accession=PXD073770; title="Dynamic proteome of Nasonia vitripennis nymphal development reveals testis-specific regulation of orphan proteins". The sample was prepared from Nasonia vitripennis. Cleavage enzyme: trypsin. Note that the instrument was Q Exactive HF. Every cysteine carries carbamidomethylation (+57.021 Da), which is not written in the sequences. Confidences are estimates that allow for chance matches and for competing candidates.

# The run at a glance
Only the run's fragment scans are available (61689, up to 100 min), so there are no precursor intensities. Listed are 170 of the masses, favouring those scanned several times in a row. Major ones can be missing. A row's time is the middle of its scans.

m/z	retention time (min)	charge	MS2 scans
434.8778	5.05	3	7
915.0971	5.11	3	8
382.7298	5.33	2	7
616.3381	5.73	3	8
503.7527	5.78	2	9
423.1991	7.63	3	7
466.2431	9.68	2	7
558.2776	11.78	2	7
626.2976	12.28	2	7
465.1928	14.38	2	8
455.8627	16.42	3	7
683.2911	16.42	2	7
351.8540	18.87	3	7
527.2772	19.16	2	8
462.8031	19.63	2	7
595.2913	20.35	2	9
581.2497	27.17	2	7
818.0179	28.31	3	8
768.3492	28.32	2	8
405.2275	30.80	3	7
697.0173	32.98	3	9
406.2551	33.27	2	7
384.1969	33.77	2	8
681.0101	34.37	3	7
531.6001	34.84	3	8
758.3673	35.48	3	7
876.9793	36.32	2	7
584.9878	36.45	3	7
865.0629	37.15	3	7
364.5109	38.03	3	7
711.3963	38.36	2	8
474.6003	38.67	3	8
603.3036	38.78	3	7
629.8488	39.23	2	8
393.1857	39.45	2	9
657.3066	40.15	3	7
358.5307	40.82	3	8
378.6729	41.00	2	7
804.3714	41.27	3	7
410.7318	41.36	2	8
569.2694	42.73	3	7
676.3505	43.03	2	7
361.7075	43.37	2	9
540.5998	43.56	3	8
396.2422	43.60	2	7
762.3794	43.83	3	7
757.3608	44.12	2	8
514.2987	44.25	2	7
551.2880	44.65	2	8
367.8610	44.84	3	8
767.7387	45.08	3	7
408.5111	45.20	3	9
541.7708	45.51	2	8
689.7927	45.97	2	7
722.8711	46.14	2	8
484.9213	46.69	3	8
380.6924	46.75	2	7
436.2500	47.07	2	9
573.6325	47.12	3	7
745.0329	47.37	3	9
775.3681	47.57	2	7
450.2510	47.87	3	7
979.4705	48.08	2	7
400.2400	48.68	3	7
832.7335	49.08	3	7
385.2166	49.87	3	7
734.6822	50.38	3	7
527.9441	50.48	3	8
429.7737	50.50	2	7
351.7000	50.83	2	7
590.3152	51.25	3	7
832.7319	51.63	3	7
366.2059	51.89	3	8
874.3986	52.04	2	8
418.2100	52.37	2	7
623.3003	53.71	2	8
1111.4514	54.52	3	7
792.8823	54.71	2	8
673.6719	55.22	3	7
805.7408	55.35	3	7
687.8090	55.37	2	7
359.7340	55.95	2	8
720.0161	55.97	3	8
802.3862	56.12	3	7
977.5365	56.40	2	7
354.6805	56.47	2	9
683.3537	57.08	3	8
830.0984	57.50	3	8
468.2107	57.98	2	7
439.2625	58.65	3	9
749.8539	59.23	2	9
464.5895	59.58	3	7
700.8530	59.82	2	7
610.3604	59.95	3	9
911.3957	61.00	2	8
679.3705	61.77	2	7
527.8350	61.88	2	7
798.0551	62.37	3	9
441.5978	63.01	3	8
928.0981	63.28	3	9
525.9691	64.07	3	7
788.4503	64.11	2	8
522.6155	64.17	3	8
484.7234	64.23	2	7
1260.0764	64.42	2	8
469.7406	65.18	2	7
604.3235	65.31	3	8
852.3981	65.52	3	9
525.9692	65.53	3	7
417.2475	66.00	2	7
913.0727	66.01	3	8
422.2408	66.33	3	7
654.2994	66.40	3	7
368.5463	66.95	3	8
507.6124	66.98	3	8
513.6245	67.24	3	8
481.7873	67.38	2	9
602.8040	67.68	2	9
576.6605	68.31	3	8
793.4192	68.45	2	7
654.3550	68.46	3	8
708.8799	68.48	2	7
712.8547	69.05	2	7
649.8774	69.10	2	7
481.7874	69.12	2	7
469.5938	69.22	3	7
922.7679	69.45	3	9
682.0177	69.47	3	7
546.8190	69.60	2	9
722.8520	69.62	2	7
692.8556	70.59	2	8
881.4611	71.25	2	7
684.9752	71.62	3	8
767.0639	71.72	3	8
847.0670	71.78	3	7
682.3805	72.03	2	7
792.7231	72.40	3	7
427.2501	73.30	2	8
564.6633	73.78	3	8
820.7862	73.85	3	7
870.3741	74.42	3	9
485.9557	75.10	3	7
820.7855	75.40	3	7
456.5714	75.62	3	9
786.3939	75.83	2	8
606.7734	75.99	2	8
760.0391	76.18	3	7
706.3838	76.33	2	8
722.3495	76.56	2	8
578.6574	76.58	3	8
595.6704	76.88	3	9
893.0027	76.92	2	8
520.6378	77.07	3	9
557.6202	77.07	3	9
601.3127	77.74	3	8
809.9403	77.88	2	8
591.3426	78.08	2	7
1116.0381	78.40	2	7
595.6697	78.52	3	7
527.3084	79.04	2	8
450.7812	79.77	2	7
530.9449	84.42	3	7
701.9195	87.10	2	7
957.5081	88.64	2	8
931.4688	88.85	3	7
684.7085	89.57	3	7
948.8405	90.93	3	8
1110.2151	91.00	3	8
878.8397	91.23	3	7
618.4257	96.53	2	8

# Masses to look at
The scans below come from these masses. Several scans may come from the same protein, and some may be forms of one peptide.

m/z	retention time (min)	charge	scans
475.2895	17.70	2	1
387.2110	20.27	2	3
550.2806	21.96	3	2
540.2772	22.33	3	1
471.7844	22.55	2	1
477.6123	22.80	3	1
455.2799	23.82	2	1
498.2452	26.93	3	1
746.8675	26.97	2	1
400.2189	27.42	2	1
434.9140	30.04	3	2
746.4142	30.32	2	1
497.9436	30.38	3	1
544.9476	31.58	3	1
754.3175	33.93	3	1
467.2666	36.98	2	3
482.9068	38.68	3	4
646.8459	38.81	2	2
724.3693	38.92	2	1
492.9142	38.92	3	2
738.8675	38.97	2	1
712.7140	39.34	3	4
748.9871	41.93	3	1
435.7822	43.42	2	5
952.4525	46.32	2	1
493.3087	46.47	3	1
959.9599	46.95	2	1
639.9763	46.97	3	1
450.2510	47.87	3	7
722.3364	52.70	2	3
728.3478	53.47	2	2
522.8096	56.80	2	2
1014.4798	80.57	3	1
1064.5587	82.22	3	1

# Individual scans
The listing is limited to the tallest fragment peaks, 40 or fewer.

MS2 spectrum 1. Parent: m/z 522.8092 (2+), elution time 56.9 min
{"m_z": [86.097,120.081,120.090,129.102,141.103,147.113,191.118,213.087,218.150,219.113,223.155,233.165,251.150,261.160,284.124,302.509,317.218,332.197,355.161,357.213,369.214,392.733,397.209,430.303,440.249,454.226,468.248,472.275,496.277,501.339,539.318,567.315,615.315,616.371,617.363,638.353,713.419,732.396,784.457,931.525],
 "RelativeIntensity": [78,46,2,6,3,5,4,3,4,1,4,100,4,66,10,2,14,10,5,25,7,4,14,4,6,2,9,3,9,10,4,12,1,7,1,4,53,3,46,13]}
Labelled peaks: y1 +K (147.113), y2 +A (218.150), y3 +V (317.218), y4 +I (430.303), y5 +A (501.339), y6 +D (616.371), y7 +P (713.419), y7++ (357.213), y8 +A (784.457), y8++ (392.733), y9 +F (931.525), b2 +IF (261.160), b3 +A (332.197), b6 +PDA (615.315), y1-H2O (129.102), a2 (233.165), internal-FA-CO (191.118), internal-PD (213.087), internal-FA (219.113), internal-APD (284.124), internal-APDA (355.161), internal-PDAI (397.209), internal-PDAIV (496.277), internal-PDAIVA (567.315), imm(L/I) (86.097), imm(F) (120.081)
Matches: {"IFAPDAIVAK": "firm, 99%"}
Source protein: 60S ribosomal protein L18a (100117500, A0A7M7H862)

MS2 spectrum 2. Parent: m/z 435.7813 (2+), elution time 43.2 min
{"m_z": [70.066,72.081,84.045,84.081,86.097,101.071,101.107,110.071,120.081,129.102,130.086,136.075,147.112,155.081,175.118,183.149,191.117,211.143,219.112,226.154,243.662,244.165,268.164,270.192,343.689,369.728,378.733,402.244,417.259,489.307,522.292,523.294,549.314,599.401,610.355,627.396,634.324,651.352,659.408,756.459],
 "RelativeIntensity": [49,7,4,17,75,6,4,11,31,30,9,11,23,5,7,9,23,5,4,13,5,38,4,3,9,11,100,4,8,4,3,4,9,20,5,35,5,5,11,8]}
Labelled peaks: y1 +K (147.112), y2 +P (244.165), b2 +IR (270.192), b3 +F (417.259), b5 +PL (627.396), y1-H2O (129.102), y1-NH3 (130.086), y2-H2O (226.154), a5 (599.401), internal-PL-CO (183.149), internal-PL (211.143), imm(P) (70.066), imm(K-NH3) (84.081), imm(L/I) (86.097), imm(K) (101.107), imm(F) (120.081)
Matches: {"IRFPLPK": "good, 90%"}
Source protein: 60S ribosomal protein L18a (100117500, A0A7M7H862)

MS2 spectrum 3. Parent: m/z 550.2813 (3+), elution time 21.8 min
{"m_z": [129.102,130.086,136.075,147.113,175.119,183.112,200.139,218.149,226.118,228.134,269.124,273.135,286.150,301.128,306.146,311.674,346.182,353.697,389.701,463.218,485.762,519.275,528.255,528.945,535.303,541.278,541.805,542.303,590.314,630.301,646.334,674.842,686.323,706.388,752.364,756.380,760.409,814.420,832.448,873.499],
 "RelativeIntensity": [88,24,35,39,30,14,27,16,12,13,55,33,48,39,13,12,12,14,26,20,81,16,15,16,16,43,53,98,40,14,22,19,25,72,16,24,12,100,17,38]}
Labelled peaks: y1 +R (175.119), y6 (706.388), y6++ (353.697), b4 (535.303), b5++ +S (311.674), b6-H2O++ (346.182), b7-H2O++ (389.701), b8-H2O++ (463.218), precursor-CH4SO+++ (528.945)
Matches: {"RIQHSSSM[Oxidation]PTFSVR": "good, 90%"}
Source protein: 60S ribosomal protein L18a (100117500, A0A7M7H862)
Probable co-eluting peptide: HYGGLTGMNKAETAAK (3+, m/z 550.28): y1 (147.113), y2 (218.149), b2 (301.128), y5 (519.275), b5 (528.255), y6 (590.314), b7 (686.323), y8 (832.448)

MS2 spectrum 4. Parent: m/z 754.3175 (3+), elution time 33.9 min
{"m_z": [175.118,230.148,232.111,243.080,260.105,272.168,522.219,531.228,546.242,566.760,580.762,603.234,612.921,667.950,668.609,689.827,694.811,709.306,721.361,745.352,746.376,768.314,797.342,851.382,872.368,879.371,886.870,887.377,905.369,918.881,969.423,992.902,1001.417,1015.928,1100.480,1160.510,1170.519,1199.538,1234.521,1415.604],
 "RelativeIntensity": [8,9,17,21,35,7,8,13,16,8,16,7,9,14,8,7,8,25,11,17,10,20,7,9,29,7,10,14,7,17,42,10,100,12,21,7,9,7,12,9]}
Labelled peaks: y6 (768.314), y7 +H (905.369), y15++ (879.371), y17++ +PM[Oxidation] (1001.417), y17+++ (667.950), b2 +VC (260.105), y17-CH4SO++ (969.423), y17-NH3++ (992.902), a2 (232.111), internal-PFNED (603.234)
Matches: {"VCPM[Oxidation]NSAAEHKDHPFNEDF": "tentative, 60%"}
Source protein: NADP-dependent oxidoreductase domain-containing protein (A0A7M6W5M5), if the peptide is right

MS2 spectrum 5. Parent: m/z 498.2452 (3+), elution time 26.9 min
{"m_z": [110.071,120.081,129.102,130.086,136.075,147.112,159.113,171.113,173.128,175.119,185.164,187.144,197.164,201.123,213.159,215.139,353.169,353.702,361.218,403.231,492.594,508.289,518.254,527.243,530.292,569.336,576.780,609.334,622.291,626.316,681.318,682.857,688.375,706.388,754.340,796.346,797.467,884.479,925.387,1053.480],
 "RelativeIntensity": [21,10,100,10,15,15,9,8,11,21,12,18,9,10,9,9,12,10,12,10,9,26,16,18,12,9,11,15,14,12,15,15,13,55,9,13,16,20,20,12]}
Relative to scan 3, the neutral mass is about 156.11 Da lighter. Recurring here: scan 3's y1, y6 and y6++.
Labelled peaks: y1 +R (175.119), y3 +SV (361.218), y4 +F (508.289), y5 +T (609.334), y6 +P (706.388), y6++ (353.702), y6-H2O (688.375), y12-H2O++ (681.318), b6-H2O (622.291), imm(H) (110.071), imm(F) (120.081)
Matches: {"IQHSSSM[Oxidation]PTFSVR": "good, 90%"}
Source protein: 60S ribosomal protein L18a (100117500, A0A7M7H862)
Probable co-eluting peptide: KLVVKEDYDVER (3+, m/z 498.27): y3 (403.231), y4 (518.254), y6 (796.346), y7 (925.387), y8 (1053.480)

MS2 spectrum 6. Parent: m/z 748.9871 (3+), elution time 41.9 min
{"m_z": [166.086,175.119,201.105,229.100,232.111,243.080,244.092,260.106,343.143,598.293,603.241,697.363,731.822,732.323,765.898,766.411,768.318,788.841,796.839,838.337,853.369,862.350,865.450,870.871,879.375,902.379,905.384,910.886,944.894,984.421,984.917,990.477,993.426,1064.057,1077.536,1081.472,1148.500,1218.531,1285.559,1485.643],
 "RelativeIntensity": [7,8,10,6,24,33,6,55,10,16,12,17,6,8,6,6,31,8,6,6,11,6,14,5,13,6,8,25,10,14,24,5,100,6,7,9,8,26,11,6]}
Labelled peaks: y1 +F (166.086), y6 (768.318), y7 +H (905.384), y9 +KD (1148.500), y10 +H (1285.559), y12 +AE (1485.643), y15++ +NSA (879.375), y16++ +M (944.894), y17++ +P (993.426), b2 +VC (260.106), y15-NH3++ (870.871), y17-H2O++ (984.421), y17-NH3++ (984.917), a2 (232.111), internal-PM-CO (201.105), internal-PM (229.100), internal-NE (244.092), internal-PMN (343.143), internal-PFNED (603.241)
Matches: {"VCPMNSAAEHKDHPFNEDF": "firm, 99%"}
Source protein: NADP-dependent oxidoreductase domain-containing protein (A0A7M6W5M5)

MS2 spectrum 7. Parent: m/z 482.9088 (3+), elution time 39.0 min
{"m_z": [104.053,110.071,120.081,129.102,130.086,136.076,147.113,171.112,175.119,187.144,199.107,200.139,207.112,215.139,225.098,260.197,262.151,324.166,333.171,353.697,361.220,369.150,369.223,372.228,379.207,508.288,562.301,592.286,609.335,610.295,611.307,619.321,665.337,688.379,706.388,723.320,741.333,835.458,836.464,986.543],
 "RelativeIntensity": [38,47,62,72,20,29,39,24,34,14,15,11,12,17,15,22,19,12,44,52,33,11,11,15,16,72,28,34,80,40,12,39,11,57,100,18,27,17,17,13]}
Labelled peaks: y1 +R (175.119), y3 +SV (361.220), y4 +F (508.288), y5 +T (609.335), y6 +P (706.388), y6++ (353.697), b3 +IQH (379.207), b6 +SGS (610.295), b7 +M (741.333), y6-H2O (688.379), b6-H2O (592.286), b7-H2O (723.320), internal-PT-CO (171.112), internal-PT (199.107), internal-HS (225.098), internal-HSGS (369.150), imm(M) (104.053), imm(H) (110.071), imm(F) (120.081)
Matches: {"IQHSGSMPTFSVR": "firm, 99%"}
Source protein: a variant or close relative of 60S ribosomal protein L18a (100117500, A0A7M7H862)

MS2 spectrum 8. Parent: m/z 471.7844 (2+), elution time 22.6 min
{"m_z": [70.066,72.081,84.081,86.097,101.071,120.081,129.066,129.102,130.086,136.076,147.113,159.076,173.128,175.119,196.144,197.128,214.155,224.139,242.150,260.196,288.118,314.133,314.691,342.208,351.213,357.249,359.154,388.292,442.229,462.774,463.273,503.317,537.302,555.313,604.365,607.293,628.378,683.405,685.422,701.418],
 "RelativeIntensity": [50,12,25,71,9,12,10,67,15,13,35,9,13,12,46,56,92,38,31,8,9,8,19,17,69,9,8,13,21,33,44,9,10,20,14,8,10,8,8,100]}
Labelled peaks: y1 +K (147.113), y2 +L (260.196), y3 +K (388.292), y4 +D (503.317), y5 +T (604.365), y6 +P (701.418), y6++ (351.213), b2 +QL (242.150), y1-H2O (129.102), y1-NH3 (130.086), y6-H2O (683.405), y6-H2O++ (342.208), b2-H2O (224.139), a1 (101.071), a2 (214.155), precursor-H2O++ (462.774), precursor-NH3++ (463.273), internal-PTD (314.133), internal-PTDK (442.229), internal-PTDKL (555.313), imm(P) (70.066), imm(K-NH3) (84.081), imm(L/I) (86.097)
Matches: {"QLPTDKLK": "firm, 98%"}
Source protein: a variant or close relative of 60S ribosomal protein L18a (100117500, A0A7M7H862)

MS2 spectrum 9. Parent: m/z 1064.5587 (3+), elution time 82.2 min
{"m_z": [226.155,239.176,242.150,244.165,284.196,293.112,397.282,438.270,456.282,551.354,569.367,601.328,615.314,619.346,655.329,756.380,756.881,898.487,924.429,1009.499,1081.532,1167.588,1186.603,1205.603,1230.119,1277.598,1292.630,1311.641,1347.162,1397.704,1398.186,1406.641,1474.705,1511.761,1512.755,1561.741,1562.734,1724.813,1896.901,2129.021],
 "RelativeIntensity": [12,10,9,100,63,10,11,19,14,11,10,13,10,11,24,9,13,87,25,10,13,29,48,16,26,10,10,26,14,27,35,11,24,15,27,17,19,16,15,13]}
Labelled peaks: y2 +PK (244.165), y5 +LED (601.328), y8 +PSL (898.487), y11 +PGD (1167.588), y18++ (1009.499), y20++ +GS (1081.532), y22++ +PL (1186.603), y23++ +S (1230.119), y24++ +Y (1311.641), y25++ +A (1347.162), y26++ +T (1397.704), b3 +GIL (284.196), b4 +I (397.282), b6 +TA (569.367), y2-H2O (226.155), b6-H2O (551.354), internal-PSLLED (655.329)
Matches: {"GILITAYSPLGSPDRPWAQPGDPSLLEDPK at M+1": "good, 90%"}
Source protein: NADP-dependent oxidoreductase domain-containing protein (A0A7M6W5M5)

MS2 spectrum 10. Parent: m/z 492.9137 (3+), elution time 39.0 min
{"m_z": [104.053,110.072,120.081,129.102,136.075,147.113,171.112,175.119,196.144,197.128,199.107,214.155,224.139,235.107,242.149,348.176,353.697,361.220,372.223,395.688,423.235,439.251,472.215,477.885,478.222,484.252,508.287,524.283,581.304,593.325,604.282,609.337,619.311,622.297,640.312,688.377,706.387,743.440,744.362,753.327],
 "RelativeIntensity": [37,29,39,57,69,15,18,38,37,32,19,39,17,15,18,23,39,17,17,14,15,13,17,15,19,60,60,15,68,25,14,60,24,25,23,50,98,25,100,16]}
Compared with scan 5, the neutral mass is about 15.99 Da lighter. Shared peaks include scan 5's y1, y3, y4, y5, y6 and y6++.
Labelled peaks: y1 +R (175.119), y3 +SV (361.220), y4 +F (508.287), y5 +T (609.337), y6 +P (706.387), y6++ (353.697), b2 +IQ (242.149), b6 (640.312), y6-H2O (688.377), b2-H2O (224.139), b6-H2O (622.297), b7-H2O (753.327), a2 (214.155), internal-PT-CO (171.112), internal-PT (199.107), internal-FS (235.107), imm(M) (104.053), imm(H) (110.072), imm(F) (120.081)
Matches: {"IQHSSSMPTFSVR": "firm, 99%"}
Source protein: 60S ribosomal protein L18a (100117500, A0A7M7H862)

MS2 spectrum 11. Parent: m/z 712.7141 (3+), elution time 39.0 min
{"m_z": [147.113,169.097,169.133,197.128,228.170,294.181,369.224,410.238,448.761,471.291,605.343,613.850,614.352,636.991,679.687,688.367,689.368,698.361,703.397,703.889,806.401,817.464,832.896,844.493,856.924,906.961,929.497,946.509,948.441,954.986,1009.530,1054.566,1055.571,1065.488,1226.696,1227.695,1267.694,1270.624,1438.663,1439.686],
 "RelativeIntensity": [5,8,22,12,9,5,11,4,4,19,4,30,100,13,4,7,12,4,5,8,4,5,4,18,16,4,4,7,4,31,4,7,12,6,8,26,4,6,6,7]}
Labelled peaks: y1 +K (147.113), y4 +PQV (471.291), y7 +PYL (844.493), y10 +ECH (1270.624), y13++ +NQV (806.401), y14++ +T (856.924), y16++ +PV (954.986), y16+++ (636.991), y17+++ +K (679.687), b2 +VK (228.170)
Matches: {"VKPVTNQVECHPYLPQVK": "good, 90%"}
Source protein: NADP-dependent oxidoreductase domain-containing protein (A0A7M6W5M5)

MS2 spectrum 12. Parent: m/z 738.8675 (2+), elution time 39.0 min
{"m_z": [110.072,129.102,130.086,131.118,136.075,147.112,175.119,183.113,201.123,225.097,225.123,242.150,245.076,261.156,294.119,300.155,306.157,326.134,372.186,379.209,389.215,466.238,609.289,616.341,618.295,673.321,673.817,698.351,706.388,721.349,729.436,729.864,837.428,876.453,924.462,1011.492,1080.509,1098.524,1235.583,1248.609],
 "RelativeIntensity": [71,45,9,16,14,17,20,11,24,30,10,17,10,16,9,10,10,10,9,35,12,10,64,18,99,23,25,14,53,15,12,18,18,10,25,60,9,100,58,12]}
Same neutral mass as scan 10, in a different charge state and at about the same time. The peaks in common include scan 10's b2, y1 and y6.
Labelled peaks: y1 +R (175.119), y6 (706.388), y7 +M (837.428), y8 +S (924.462), y9 +S (1011.492), y10 +S (1098.524), y11 +H (1235.583), y11++ (618.295), b2 +IQ (242.150), b3 +H (379.209), b4 +S (466.238), y10-H2O (1080.509), y11-H2O++ (609.289), y12-H2O++ (673.321), y12-NH3++ (673.817), b2-NH3 (225.123), precursor-H2O++ (729.864), internal-HS (225.097), imm(H) (110.072)
Matches: {"IQHSSSMPTFSVR": "firm, 99%"}
Source protein: 60S ribosomal protein L18a (100117500, A0A7M7H862)

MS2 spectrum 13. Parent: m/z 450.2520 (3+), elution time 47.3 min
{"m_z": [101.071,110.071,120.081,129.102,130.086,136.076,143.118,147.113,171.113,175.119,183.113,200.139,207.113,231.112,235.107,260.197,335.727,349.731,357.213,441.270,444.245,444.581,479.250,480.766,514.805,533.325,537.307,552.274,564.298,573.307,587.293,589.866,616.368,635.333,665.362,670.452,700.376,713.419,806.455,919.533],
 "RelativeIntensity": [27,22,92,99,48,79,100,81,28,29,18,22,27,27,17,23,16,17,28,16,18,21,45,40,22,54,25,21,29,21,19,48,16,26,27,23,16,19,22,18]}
Labelled peaks: y1 +K (147.113), y6 (616.368), y7 +P (713.419), y7++ (357.213), b4 (564.298), b5 +A (635.333), y1-H2O (129.102), y1-NH3 (130.086), y2-H2O (200.139), precursor-NH3+++ (444.245), imm(F) (120.081), precursor-NH3+++ isotope (444.581)
Matches: {"M[Oxidation]RIFAPDAIVAK at M+1": "fair, 70%"}
Source protein: 60S ribosomal protein L18a (100117500, A0A7M7H862), if the peptide is right

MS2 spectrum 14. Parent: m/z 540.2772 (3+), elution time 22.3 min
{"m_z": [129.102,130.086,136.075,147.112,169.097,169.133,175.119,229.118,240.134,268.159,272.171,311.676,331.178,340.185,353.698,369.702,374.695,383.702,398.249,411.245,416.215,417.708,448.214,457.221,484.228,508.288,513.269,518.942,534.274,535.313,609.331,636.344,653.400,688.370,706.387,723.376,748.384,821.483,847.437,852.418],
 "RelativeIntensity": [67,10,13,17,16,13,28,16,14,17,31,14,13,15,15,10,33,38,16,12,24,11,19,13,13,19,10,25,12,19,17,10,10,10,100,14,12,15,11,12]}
Against scan 7, the neutral mass is about 172.11 Da heavier. The peaks in common include that scan's y1, y4, y5, y6 and y6++.
Labelled peaks: y1 +R (175.119), y4 +FSV (508.288), y5 +T (609.331), y6 +P (706.387), y6++ (353.698), b3 +RIQ (398.249), b4 +H (535.313), b4++ (268.159), b5++ +S (311.676), b6++ +G (340.185), b7++ +S (383.702), b8++ +M[Oxidation] (457.221), y6-H2O (688.370), b6-H2O++ (331.178), b7-H2O (748.384), b7-H2O++ (374.695), b8-H2O++ (448.214), precursor-CH4SO+++ (518.942), precursor-H2O+++ (534.274)
Matches: {"RIQHSGSM[Oxidation]PTFSVR": "firm, 99%"}
Source protein: a variant or close relative of 60S ribosomal protein L18a (100117500, A0A7M7H862)

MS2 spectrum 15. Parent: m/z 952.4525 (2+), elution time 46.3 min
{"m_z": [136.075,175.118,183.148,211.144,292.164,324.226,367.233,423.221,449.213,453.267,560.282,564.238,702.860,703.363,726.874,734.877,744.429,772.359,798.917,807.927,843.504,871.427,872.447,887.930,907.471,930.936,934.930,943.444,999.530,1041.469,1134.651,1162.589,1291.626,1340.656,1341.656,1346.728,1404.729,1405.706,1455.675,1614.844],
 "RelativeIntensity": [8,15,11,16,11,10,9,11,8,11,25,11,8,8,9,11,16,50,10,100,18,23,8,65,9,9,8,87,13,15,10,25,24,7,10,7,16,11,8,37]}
Labelled peaks: y1 +R (175.118), y9 (1041.469), y12 +LSV (1340.656), y13 +D (1455.675), y15++ +YR (887.930), b3 +EYR (449.213), b4 +D (564.238), precursor-H2O++ (943.444), imm(Y) (136.075), y12 isotope (1341.656)
Matches: {"EYRDLSVSGAVTQCYR": "good, 90%"}
Source protein: 60S ribosomal protein L18a (100117500, A0A7M7H862)

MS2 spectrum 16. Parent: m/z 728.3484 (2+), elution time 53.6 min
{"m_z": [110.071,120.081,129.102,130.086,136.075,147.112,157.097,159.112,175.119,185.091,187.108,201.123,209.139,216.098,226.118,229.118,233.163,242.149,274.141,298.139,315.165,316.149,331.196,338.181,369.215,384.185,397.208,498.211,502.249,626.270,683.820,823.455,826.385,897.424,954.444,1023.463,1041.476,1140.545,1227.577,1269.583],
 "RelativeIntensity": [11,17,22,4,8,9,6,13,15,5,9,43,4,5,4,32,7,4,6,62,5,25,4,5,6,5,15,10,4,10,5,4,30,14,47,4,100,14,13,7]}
Labelled peaks: y1 +R (175.119), y2 +Y (338.181), y3 +C (498.211), y4 +Q (626.270), y6 +VT (826.385), y7 +A (897.424), y8 +G (954.444), y9 +S (1041.476), y10 +V (1140.545), y11 +S (1227.577), b2 +DL (229.118), b3 +S (316.149), b5 +VS (502.249), y9-H2O (1023.463), b3-H2O (298.139), b4-H2O (397.208), a2 (201.123), internal-SV-CO (159.112), internal-SV (187.108), internal-SGA (216.098), internal-SVS (274.141), internal-VSGA (315.165), imm(Y) (136.075)
Matches: {"DLSVSGAVTQCYR": "firm, 99%"}
Source protein: 60S ribosomal protein L18a (100117500, A0A7M7H862)

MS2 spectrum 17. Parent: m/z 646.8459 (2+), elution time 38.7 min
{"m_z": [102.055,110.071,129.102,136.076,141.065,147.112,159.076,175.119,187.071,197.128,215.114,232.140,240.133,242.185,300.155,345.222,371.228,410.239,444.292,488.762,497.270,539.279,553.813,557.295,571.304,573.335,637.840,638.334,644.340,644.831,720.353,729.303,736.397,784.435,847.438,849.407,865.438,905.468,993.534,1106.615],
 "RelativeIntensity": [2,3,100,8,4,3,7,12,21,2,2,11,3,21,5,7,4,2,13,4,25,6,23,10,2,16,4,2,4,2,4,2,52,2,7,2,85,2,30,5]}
Labelled peaks: y1 +R (175.119), y2 +G (232.140), y3 +I (345.222), y4 +V (444.292), y5 +E (573.335), y6 +Y (736.397), y7 +E (865.438), y8 +K (993.534), y8++ (497.270), y9 +L (1106.615), y9++ (553.813), b2 +GE (187.071), b3 +L (300.155), b5 +KE (557.295), b6 +Y (720.353), y2-NH3 (215.114), y8-NH3++ (488.762), b4-H2O (410.239), b5-H2O (539.279), a2 (159.076), precursor-H2O++ (637.840), precursor-NH3++ (638.334), internal-LK (242.185), internal-ELK (371.228), imm(E) (102.055), imm(Y) (136.076)
Matches: {"GELKEYEVIGR": "firm, 99%"}
Source protein: 60S ribosomal protein L18a (100117500, A0A7M7H862)

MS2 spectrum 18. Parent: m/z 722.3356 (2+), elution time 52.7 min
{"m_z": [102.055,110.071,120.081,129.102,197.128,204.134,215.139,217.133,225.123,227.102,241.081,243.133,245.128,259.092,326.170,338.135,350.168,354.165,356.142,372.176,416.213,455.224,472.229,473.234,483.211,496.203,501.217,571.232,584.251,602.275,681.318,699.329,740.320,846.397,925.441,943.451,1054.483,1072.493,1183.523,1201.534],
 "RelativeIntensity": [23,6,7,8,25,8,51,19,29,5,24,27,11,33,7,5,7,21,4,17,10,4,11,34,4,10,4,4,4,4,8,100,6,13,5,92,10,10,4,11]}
Labelled peaks: y2 +GK (204.134), y4 +PD (416.213), y5 +G (473.234), y6 +E (602.275), y7 +P (699.329), y7++ (350.168), y8 +F (846.397), y9 +P (943.451), y9++ (472.229), y10 +E (1072.493), y11 +E (1201.534), b2 +EL (243.133), b3 +E (372.176), b4 +E (501.217), y1-H2O (129.102), y5-H2O (455.224), y7-H2O (681.318), y9-H2O (925.441), y10-H2O (1054.483), y11-H2O (1183.523), b2-H2O (225.123), b3-H2O (354.165), b4-H2O (483.211), a1 (102.055), a2 (215.139), internal-PF-CO (217.133), internal-EP (227.102), internal-EE-H2O (241.081), internal-PF (245.128), internal-EE (259.092), internal-EEP-H2O (338.135), internal-EEP (356.142), internal-PEGPD (496.203), imm(F) (120.081)
Matches: {"ELEEPFPEGPDGK": "firm, 99%"}
Source protein: NADP-dependent oxidoreductase domain-containing protein (A0A7M6W5M5)

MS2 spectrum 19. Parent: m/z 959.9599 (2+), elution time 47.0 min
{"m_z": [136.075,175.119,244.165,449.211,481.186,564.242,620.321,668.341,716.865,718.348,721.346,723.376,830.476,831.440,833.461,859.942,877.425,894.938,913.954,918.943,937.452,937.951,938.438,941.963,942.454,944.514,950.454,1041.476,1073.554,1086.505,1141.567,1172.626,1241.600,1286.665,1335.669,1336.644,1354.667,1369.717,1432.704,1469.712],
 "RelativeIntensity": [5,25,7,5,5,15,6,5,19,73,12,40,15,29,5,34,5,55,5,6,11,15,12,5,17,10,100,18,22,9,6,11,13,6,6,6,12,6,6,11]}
Labelled peaks: y1 +R (175.119), y9 (1041.476), y11 +TV (1241.600), y12 +L (1354.667), y13 +D (1469.712), y15++ +YR (894.938), b3 +EYR (449.211), b4 +D (564.242), b7 +LTV (877.425), y3-NH3 (481.186), y12-H2O (1336.644), precursor-H2O++ (950.454), imm(Y) (136.075)
Matches: {"EYRDLTVSGAVTQCYR at M+1": "good, 90%"}
Source protein: a variant or close relative of 60S ribosomal protein L18a (100117500, A0A7M7H862)

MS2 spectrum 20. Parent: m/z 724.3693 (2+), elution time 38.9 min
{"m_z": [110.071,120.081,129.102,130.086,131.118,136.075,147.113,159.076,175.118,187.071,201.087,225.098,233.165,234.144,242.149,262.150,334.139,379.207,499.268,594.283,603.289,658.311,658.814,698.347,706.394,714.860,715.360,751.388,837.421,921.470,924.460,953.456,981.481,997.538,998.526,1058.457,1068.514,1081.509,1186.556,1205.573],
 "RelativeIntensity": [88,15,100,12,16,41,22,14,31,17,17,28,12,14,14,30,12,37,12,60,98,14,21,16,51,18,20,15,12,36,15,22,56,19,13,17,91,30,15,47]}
Labelled peaks: y1 +R (175.118), y6 (706.394), y7 +M (837.421), y8 +S (924.460), y9 +G (981.481), y10 +S (1068.514), y11 +H (1205.573), y11++ (603.289), b2 +IQ (242.149), b3 +H (379.207), y11-H2O++ (594.283), y12-H2O++ (658.311), precursor-H2O++ (714.860), internal-HS (225.098), imm(H) (110.071), imm(F) (120.081), y12-H2O++ isotope (658.814), precursor-H2O++ isotope (715.360)
Matches: {"IQHSGSMPTFSVR at M+1": "firm, 99%"}
Source protein: a variant or close relative of 60S ribosomal protein L18a (100117500, A0A7M7H862)

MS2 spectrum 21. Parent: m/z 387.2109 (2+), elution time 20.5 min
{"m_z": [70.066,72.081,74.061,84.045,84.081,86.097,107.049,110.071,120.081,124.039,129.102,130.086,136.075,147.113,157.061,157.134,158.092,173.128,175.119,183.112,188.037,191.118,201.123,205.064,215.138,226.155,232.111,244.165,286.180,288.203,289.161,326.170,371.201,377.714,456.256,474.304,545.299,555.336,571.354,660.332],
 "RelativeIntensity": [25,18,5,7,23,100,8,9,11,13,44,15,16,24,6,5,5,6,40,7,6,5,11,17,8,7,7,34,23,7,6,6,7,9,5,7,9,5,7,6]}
Labelled peaks: y1 +R (175.119), y5 (545.299), y6 +D (660.332), y1-NH3 (158.092), a2 (201.123), imm(L/I) (86.097)
Matches: {"LDDALAR": "speculative, 30%", "IDDALAR": "speculative, 30%"}
Source protein: Uncharacterized protein (A0A7M7QW56), if the peptide is right

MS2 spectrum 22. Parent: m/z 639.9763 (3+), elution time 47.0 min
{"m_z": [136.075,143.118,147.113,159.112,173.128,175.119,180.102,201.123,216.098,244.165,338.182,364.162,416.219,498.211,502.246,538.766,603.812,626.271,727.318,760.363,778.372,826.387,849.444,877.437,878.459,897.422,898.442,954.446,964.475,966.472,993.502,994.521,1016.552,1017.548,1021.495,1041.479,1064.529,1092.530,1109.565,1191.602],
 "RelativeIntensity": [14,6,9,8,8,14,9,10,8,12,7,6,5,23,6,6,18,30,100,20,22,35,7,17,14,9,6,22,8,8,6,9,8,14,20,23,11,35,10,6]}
Labelled peaks: y1 +R (175.119), y2 +Y (338.182), y3 +C (498.211), y4 +Q (626.271), y5 +T (727.318), y5++ (364.162), y6 +V (826.387), y7 +A (897.422), y8 +G (954.446), y9 +S (1041.479), b6 (778.372), b7 +V (877.437), b8 +S (964.475), b9 +G (1021.495), b10 +A (1092.530), b11 +V (1191.602), b6-H2O (760.363), b9-H2O++ (502.246), a7 (849.444), a9 (993.502), a10 (1064.529), internal-TV-CO (173.128), internal-TV (201.123), internal-SGA (216.098), imm(Y) (136.075)
Matches: {"EYRDLTVSGAVTQCYR": "firm, 99%"}
Source protein: a variant or close relative of 60S ribosomal protein L18a (100117500, A0A7M7H862)

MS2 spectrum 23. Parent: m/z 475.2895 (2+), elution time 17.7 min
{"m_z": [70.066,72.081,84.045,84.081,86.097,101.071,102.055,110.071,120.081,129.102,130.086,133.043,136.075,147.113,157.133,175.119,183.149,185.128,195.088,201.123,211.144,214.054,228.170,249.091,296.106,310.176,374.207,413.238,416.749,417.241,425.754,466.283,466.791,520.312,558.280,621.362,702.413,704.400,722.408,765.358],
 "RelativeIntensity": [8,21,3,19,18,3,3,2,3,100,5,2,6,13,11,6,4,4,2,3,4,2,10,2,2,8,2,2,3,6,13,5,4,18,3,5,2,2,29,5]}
Labelled peaks: y1 +K (147.113), y2 +Y (310.176), y4 +PL (520.312), y5 +T (621.362), y6 +T (722.408), y7++ +K (425.754), b2 +VK (228.170), y1-H2O (129.102), y1-NH3 (130.086), y6-H2O (704.400), y7-H2O++ (416.749), y7-NH3++ (417.241), b2-NH3 (211.144), b4-NH3 (413.238), precursor-H2O++ (466.283), internal-PLY (374.207), imm(P) (70.066), imm(V) (72.081), imm(K-NH3) (84.081), imm(L/I) (86.097), imm(Y) (136.075)
Matches: {"VKTTPLYK": "firm, 99%"}
Source protein: 60S ribosomal protein L18a (100117500, A0A7M7H862)

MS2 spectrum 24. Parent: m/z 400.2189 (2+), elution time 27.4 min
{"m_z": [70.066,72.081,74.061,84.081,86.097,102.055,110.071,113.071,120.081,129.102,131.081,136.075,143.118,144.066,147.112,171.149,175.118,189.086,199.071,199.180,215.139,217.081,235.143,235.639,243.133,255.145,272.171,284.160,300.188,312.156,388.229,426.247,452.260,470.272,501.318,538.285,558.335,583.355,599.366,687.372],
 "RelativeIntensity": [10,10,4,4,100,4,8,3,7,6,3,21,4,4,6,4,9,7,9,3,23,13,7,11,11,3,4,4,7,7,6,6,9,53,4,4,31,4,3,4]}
Labelled peaks: y1 +R (175.118), y2 +P (272.171), y4 +PT (470.272), y4++ (235.639), y5 +I (583.355), b2 +DT (217.081), y2-NH3 (255.145), y4-H2O (452.260), b2-H2O (199.071), b3-H2O (312.156), a2 (189.086), internal-TI (215.139), imm(P) (70.066), imm(T) (74.061), imm(L/I) (86.097)
Matches: {"DTIPTPR": "tentative, 60%"}

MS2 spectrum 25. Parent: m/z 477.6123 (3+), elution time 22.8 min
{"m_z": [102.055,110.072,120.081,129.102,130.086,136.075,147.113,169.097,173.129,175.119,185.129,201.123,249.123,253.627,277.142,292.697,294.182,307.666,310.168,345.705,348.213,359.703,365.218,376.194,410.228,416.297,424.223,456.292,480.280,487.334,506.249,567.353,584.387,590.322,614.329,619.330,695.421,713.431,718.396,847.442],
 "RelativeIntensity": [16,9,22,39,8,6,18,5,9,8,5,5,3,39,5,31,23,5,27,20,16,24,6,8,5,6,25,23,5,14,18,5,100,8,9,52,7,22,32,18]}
Labelled peaks: y1 +K (147.113), y3 +LR (416.297), y4 +A (487.334), y5 +P (584.387), y5++ (292.697), y6 +E (713.431), b4 (506.249), b4++ (253.627), b5 +L (619.330), b5++ (310.168), b6 +V (718.396), b6++ (359.703), b7 +E (847.442), b7++ (424.223), y1-H2O (129.102), y1-NH3 (130.086), y6-H2O (695.421), y6-H2O++ (348.213), b2-NH3 (277.142), internal-PA (169.097), internal-AL (185.129), imm(E) (102.055), imm(H) (110.072)
Matches: {"HRPDLVEPALRK": "firm, 99%"}
Source protein: NADP-dependent oxidoreductase domain-containing protein (A0A7M6W5M5)

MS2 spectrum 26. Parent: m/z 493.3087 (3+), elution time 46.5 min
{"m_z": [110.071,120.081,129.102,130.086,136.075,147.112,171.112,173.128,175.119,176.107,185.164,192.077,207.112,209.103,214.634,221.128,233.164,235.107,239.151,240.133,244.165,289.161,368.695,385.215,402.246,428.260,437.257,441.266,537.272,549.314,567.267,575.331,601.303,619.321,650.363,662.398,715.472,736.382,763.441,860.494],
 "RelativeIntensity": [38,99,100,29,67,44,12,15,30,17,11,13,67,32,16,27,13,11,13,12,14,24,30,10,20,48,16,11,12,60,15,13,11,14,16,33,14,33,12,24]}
Labelled peaks: y1 +K (147.112), y6 (715.472), b2 +AH (209.103), b5 +SIQ (537.272), b6 +I (650.363), b7 +I (763.441), y1-H2O (129.102), y1-NH3 (130.086), imm(H) (110.071)
Matches: {"AHSIQIIKVEIVK": "good, 90%"}
Source protein: a variant or close relative of 60S ribosomal protein L18a (100117500, A0A7M7H862)
Probable co-eluting peptide: SFQKQPTIFLNR (3+, m/z 493.61): y1 (175.119), b2 (235.107), y2 (289.161), y3 (402.246), y4 (549.314), b5 (619.321), y5 (662.398), y7 (860.494)

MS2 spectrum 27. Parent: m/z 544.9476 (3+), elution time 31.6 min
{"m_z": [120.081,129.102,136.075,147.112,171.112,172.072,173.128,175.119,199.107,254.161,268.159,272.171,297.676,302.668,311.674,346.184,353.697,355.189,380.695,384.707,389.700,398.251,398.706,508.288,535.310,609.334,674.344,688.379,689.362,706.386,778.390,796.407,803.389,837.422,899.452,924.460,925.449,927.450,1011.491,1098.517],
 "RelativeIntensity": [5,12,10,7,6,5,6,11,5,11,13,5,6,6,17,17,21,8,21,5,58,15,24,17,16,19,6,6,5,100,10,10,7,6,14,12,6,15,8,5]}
Against scan 3, the neutral mass is about 16.00 Da lighter. Recurring here: that scan's b4, b5++, y1, y6 and y6++.
Labelled peaks: y1 +R (175.119), y4 +FSV (508.288), y5 +T (609.334), y6 +P (706.386), y6++ (353.697), y7 +M (837.422), y8 +S (924.460), y9 +S (1011.491), y10 +S (1098.517), b3 +RIQ (398.251), b4 +H (535.310), b4++ (268.159), b5++ +S (311.674), b6++ +S (355.189), b7 +S (796.407), b7++ (398.706), b8 +M (927.450), y6-H2O (688.379), y6-NH3 (689.362), b5-H2O++ (302.668), b6-H2O++ (346.184), b7-H2O (778.390), b7-H2O++ (389.700), a8 (899.452), internal-PT-CO (171.112), internal-PT (199.107), imm(F) (120.081)
Matches: {"RIQHSSSMPTFSVR": "firm, 99%"}
Source protein: 60S ribosomal protein L18a (100117500, A0A7M7H862)

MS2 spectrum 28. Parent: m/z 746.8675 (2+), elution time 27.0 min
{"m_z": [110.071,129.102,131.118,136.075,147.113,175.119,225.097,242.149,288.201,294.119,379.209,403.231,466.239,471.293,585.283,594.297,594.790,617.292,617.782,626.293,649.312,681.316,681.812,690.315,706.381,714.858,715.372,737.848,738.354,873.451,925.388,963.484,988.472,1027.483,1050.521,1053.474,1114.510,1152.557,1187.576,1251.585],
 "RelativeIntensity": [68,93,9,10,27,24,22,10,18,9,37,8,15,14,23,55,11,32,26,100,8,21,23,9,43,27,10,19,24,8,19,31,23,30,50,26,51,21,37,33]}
Relative to scan 12, the neutral mass is about 16.00 Da heavier. Shared peaks include that scan's b2, b3, b4, y1 and y6. Moved by the same mass, divided by the ion's charge: that scan's y9 to 1027.483, y10 to 1114.510, y11 to 1251.585, y11++ to 626.293.
Labelled peaks: y1 +R (175.119), y6 (706.381), y9 +SSM[Oxidation] (1027.483), y10 +S (1114.510), y11 +H (1251.585), y11++ (626.293), y12++ +Q (690.315), b2 +IQ (242.149), b3 +H (379.209), b4 +S (466.239), y9-CH4SO (963.484), y10-CH4SO (1050.521), y11-CH4SO (1187.576), y11-H2O++ (617.292), y11-NH3++ (617.782), y12-H2O++ (681.316), y12-NH3++ (681.812), precursor-CH4SO++ (714.858), precursor-H2O++ (737.848), precursor-NH3++ (738.354), internal-HS (225.097), imm(H) (110.071)
Matches: {"IQHSSSM[Oxidation]PTFSVR": "firm, 99%"}
Source protein: 60S ribosomal protein L18a (100117500, A0A7M7H862)

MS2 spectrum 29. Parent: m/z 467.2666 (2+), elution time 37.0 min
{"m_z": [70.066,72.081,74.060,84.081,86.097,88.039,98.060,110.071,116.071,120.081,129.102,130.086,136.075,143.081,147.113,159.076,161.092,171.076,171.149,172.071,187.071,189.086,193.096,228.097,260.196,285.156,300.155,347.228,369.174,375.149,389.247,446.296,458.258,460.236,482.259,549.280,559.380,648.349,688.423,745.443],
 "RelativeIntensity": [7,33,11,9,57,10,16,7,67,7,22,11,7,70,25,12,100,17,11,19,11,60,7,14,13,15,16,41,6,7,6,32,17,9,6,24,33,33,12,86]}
Labelled peaks: y1 +K (147.113), y2 +L (260.196), y3 +S (347.228), y4 +V (446.296), y5 +I (559.380), y6 +E (688.423), y7 +G (745.443), b2 +ST (189.086), b4 +GE (375.149), y1-H2O (129.102), y1-NH3 (130.086), b2-H2O (171.076), b3-H2O (228.097), a2 (161.092), precursor-H2O++ (458.258), internal-TG (159.076), internal-GE (187.071), internal-GEI (300.155), imm(V) (72.081), imm(T) (74.060), imm(K-NH3) (84.081), imm(L/I) (86.097)
Matches: {"STGEIVSLK": "firm, 99%"}
Source protein: 60S ribosomal protein L18a (100117500, A0A7M7H862)

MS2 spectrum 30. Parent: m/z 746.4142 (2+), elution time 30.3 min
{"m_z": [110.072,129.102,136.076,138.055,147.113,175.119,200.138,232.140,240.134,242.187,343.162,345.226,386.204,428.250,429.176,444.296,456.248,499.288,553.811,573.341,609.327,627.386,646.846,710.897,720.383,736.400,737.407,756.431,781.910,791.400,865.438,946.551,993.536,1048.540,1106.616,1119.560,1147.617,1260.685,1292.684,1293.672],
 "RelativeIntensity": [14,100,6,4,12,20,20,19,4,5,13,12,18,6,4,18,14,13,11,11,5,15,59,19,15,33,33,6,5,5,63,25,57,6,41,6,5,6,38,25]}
Compared with scan 17, this peptide measures about 199.14 Da heavier. The peaks in common include that scan's y3, y4, y5, y6, y7, y8, y9 and y9++. Shifted by that mass: scan 17's b2 to 386.204 (b4 here), b3 to 499.288 (b5 here), b5 to 756.431 (b7 here).
Labelled peaks: y1 +R (175.119), y2 +G (232.140), y3 +I (345.226), y4 +V (444.296), y5 +E (573.341), y6 +Y (736.400), y7 +E (865.438), y8 +K (993.536), y9 +L (1106.616), y9++ (553.811), y11 +GE (1292.684), y11++ (646.846), y12++ +K (710.897), b2 +AK (200.138), b4 +GE (386.204), b5 +L (499.288), b6 +K (627.386), b7 +E (756.431), b9 +YE (1048.540), b10 +V (1147.617), b11 +I (1260.685), y10-H2O++ (609.327), b3-NH3 (240.134), precursor-H2O++ (737.407), internal-LK (242.187), internal-KGEL (428.250), imm(Y) (136.076)
Matches: {"AKGELKEYEVIGR": "firm, 99%"}
Source protein: 60S ribosomal protein L18a (100117500, A0A7M7H862)

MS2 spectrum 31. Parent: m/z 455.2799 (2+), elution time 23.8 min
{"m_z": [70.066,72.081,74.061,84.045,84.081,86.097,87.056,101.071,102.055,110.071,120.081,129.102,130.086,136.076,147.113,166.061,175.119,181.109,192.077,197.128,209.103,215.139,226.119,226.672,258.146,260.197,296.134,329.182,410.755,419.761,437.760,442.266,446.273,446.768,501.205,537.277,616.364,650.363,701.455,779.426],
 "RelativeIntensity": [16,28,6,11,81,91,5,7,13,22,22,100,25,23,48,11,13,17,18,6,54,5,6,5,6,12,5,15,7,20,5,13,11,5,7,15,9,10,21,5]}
Relative to scan 26, the neutral mass is about 568.36 Da lighter. Shared peaks include that scan's b2, b5, b6 and y1.
Labelled peaks: y1 +K (147.113), y2 +I (260.197), y6 (701.455), y7++ +H (419.761), b2 +AH (209.103), b3 +S (296.134), b5 +IQ (537.277), b6 +I (650.363), y1-H2O (129.102), y1-NH3 (130.086), y7-H2O++ (410.755), a2 (181.109), precursor-H2O++ (446.273), precursor-NH3++ (446.768), internal-SIQ (329.182), internal-SIQI (442.266), imm(Q-NH3) (84.045), imm(K-NH3) (84.081), imm(L/I) (86.097), imm(Q) (101.071), imm(H) (110.071)
Matches: {"AHSIQIIK": "firm, 99%"}
Source protein: 60S ribosomal protein L18a (100117500, A0A7M7H862)

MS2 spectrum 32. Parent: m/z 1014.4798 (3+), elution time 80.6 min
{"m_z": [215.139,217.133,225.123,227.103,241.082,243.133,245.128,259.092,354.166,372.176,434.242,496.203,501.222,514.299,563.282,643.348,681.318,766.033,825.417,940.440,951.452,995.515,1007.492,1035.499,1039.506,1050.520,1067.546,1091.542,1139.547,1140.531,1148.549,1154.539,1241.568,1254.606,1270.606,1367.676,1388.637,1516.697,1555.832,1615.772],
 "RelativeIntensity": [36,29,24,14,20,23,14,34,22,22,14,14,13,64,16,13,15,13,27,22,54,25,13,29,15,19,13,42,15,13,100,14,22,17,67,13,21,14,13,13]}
Labelled peaks: y3 +TWK (434.242), y4 +E (563.282), y6 +YV (825.417), y7 +D (940.440), y8 +V (1039.506), y9 +D (1154.539), y10 +S (1241.568), y11 +F (1388.637), y12 +Q (1516.697), y13 +V (1615.772), y18++ (1035.499), y20++ +PE (1148.549), y22++ +PF (1270.606), b2 +EL (243.133), b3 +E (372.176), b4 +E (501.222), y20-H2O++ (1139.547), b2-H2O (225.123), b3-H2O (354.166), a2 (215.139), internal-PF-CO (217.133), internal-EP (227.103), internal-EE-H2O (241.082), internal-PF (245.128), internal-EE (259.092), internal-PEGPD (496.203)
Matches: {"ELEEPFPEGPDGKVQFSDVDYVETWK at M+1": "firm, 99%"}
Source protein: NADP-dependent oxidoreductase domain-containing protein (A0A7M6W5M5)

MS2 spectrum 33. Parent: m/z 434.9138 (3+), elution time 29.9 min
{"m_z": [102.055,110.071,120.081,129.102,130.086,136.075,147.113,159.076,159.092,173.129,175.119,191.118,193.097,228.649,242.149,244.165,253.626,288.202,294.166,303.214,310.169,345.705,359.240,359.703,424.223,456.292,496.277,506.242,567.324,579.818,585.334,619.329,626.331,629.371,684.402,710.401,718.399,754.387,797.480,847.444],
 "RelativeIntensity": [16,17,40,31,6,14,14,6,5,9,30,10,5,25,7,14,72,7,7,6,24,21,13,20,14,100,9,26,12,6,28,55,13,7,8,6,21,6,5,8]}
Against scan 25, the neutral mass is about 128.10 Da lighter. Shared peaks include scan 25's b4, b4++, b5, b5++, b6, b6++, b7 and b7++. Shifted by that mass, divided by the ion's charge: scan 25's y3 to 288.202 (y2 here), y4 to 359.240 (y3 here), y5 to 456.292 (y4 here), y5++ to 228.649 (y4++ here), y6 to 585.334 (y5 here).
Labelled peaks: y1 +R (175.119), y2 +L (288.202), y3 +A (359.240), y4 +P (456.292), y4++ (228.649), y5 +E (585.334), y6 +V (684.402), y7 +L (797.480), b2 +HR (294.166), b4 +PD (506.242), b4++ (253.626), b5 +L (619.329), b5++ (310.169), b6 +V (718.399), b6++ (359.703), b7 +E (847.444), b7++ (424.223), y5-H2O (567.324), y9-H2O++ (496.277), imm(E) (102.055), imm(H) (110.071)
Matches: {"HRPDLVEPALR": "firm, 99%"}
Source protein: NADP-dependent oxidoreductase domain-containing protein (A0A7M6W5M5)

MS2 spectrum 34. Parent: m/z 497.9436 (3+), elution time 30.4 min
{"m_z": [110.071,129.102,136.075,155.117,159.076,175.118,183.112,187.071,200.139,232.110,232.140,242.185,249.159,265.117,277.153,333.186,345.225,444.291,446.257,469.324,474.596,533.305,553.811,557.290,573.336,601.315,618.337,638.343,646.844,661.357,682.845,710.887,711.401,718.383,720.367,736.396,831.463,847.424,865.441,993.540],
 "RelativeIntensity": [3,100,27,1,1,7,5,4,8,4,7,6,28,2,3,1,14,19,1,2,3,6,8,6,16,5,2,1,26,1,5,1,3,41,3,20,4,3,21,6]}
Same neutral mass as scan 30, at another charge and at about the same time. The peaks in common include scan 30's y4, y5, y6, y7, y8, y9++, y11++ and y12++.
Labelled peaks: y1 +R (175.118), y2 +G (232.140), y3 +I (345.225), y4 +V (444.291), y5 +E (573.336), y6 +Y (736.396), y7 +E (865.441), y8 +K (993.540), y9++ +L (553.811), y10++ +E (618.337), y11++ +G (646.844), y12++ +K (710.887), b2 +AK (200.139), y6-H2O (718.383), y7-H2O (847.424), b2-NH3 (183.112), internal-GE-CO (159.076), internal-GE (187.071), internal-LK (242.185), imm(Y) (136.075)
Matches: {"AKGELKEYEVIGR": "firm, 99%"}
Source protein: 60S ribosomal protein L18a (100117500, A0A7M7H862)

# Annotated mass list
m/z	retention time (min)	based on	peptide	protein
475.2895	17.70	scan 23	VKTTPLYK	60S ribosomal protein L18a (A0A7M7H862)
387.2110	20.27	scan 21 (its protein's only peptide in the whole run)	LDDALAR (only a guess)	Uncharacterized protein (A0A7M7QW56), if the peptide is right (rests on one peptide)
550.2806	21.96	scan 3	RIQHSSSM[Oxidation]PTFSVR	60S ribosomal protein L18a (A0A7M7H862)
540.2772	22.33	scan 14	RIQHSGSM[Oxidation]PTFSVR	a variant or close relative of 60S ribosomal protein L18a (A0A7M7H862)
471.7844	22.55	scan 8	QLPTDKLK	a variant or close relative of 60S ribosomal protein L18a (A0A7M7H862)
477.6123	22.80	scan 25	HRPDLVEPALRK	NADP-dependent oxidoreductase domain-containing protein (A0A7M6W5M5)
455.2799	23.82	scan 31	AHSIQIIK	60S ribosomal protein L18a (A0A7M7H862)
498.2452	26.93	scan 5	IQHSSSM[Oxidation]PTFSVR	60S ribosomal protein L18a (A0A7M7H862)
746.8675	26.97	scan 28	IQHSSSM[Oxidation]PTFSVR	60S ribosomal protein L18a (A0A7M7H862)
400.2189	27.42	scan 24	DTIPTPR (uncertain)	-
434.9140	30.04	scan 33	HRPDLVEPALR	NADP-dependent oxidoreductase domain-containing protein (A0A7M6W5M5)
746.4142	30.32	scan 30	AKGELKEYEVIGR	60S ribosomal protein L18a (A0A7M7H862)
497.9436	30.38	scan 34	AKGELKEYEVIGR	60S ribosomal protein L18a (A0A7M7H862)
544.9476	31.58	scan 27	RIQHSSSMPTFSVR	60S ribosomal protein L18a (A0A7M7H862)
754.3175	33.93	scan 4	VCPM[Oxidation]NSAAEHKDHPFNEDF (uncertain)	NADP-dependent oxidoreductase domain-containing protein (A0A7M6W5M5), if the peptide is right
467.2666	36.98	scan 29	STGEIVSLK	60S ribosomal protein L18a (A0A7M7H862)
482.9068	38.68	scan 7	IQHSGSMPTFSVR	a variant or close relative of 60S ribosomal protein L18a (A0A7M7H862)
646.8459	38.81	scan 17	GELKEYEVIGR	60S ribosomal protein L18a (A0A7M7H862)
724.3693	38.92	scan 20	IQHSGSMPTFSVR at M+1	a variant or close relative of 60S ribosomal protein L18a (A0A7M7H862)
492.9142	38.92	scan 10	IQHSSSMPTFSVR	60S ribosomal protein L18a (A0A7M7H862)
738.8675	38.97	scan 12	IQHSSSMPTFSVR	60S ribosomal protein L18a (A0A7M7H862)
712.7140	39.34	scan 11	VKPVTNQVECHPYLPQVK	NADP-dependent oxidoreductase domain-containing protein (A0A7M6W5M5)
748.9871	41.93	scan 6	VCPMNSAAEHKDHPFNEDF	NADP-dependent oxidoreductase domain-containing protein (A0A7M6W5M5)
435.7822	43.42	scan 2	IRFPLPK	60S ribosomal protein L18a (A0A7M7H862)
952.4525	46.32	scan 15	EYRDLSVSGAVTQCYR	60S ribosomal protein L18a (A0A7M7H862)
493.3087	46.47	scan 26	AHSIQIIKVEIVK	a variant or close relative of 60S ribosomal protein L18a (A0A7M7H862)
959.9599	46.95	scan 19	EYRDLTVSGAVTQCYR at M+1	a variant or close relative of 60S ribosomal protein L18a (A0A7M7H862)
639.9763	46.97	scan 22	EYRDLTVSGAVTQCYR	a variant or close relative of 60S ribosomal protein L18a (A0A7M7H862)
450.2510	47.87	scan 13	M[Oxidation]RIFAPDAIVAK at M+1 (uncertain)	60S ribosomal protein L18a (A0A7M7H862), if the peptide is right
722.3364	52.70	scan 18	ELEEPFPEGPDGK	NADP-dependent oxidoreductase domain-containing protein (A0A7M6W5M5)
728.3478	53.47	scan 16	DLSVSGAVTQCYR	60S ribosomal protein L18a (A0A7M7H862)
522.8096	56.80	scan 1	IFAPDAIVAK	60S ribosomal protein L18a (A0A7M7H862)
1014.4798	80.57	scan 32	ELEEPFPEGPDGKVQFSDVDYVETWK at M+1	NADP-dependent oxidoreductase domain-containing protein (A0A7M6W5M5)
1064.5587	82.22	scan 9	GILITAYSPLGSPDRPWAQPGDPSLLEDPK at M+1	NADP-dependent oxidoreductase domain-containing protein (A0A7M6W5M5)

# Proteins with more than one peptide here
- Scans 1, 2, 3, 5, 7, 8, 10, 12, 14, 15, 16, 17, 19, 20, 22, 23, 26, 27, 28, 29, 30, 31 and 34: 16 peptides of 60S ribosomal protein L18a (100117500, A0A7M7H862) or of its close relatives. Scan 13 may belong here too.
- Scans 6, 9, 11, 18, 25, 32 and 33: 7 peptides of NADP-dependent oxidoreductase domain-containing protein (A0A7M6W5M5). These scans cover residues 113-124, 147-172, 205-222, 231-260 and 325-343 of its 343 residues. Scan 4 may belong here too.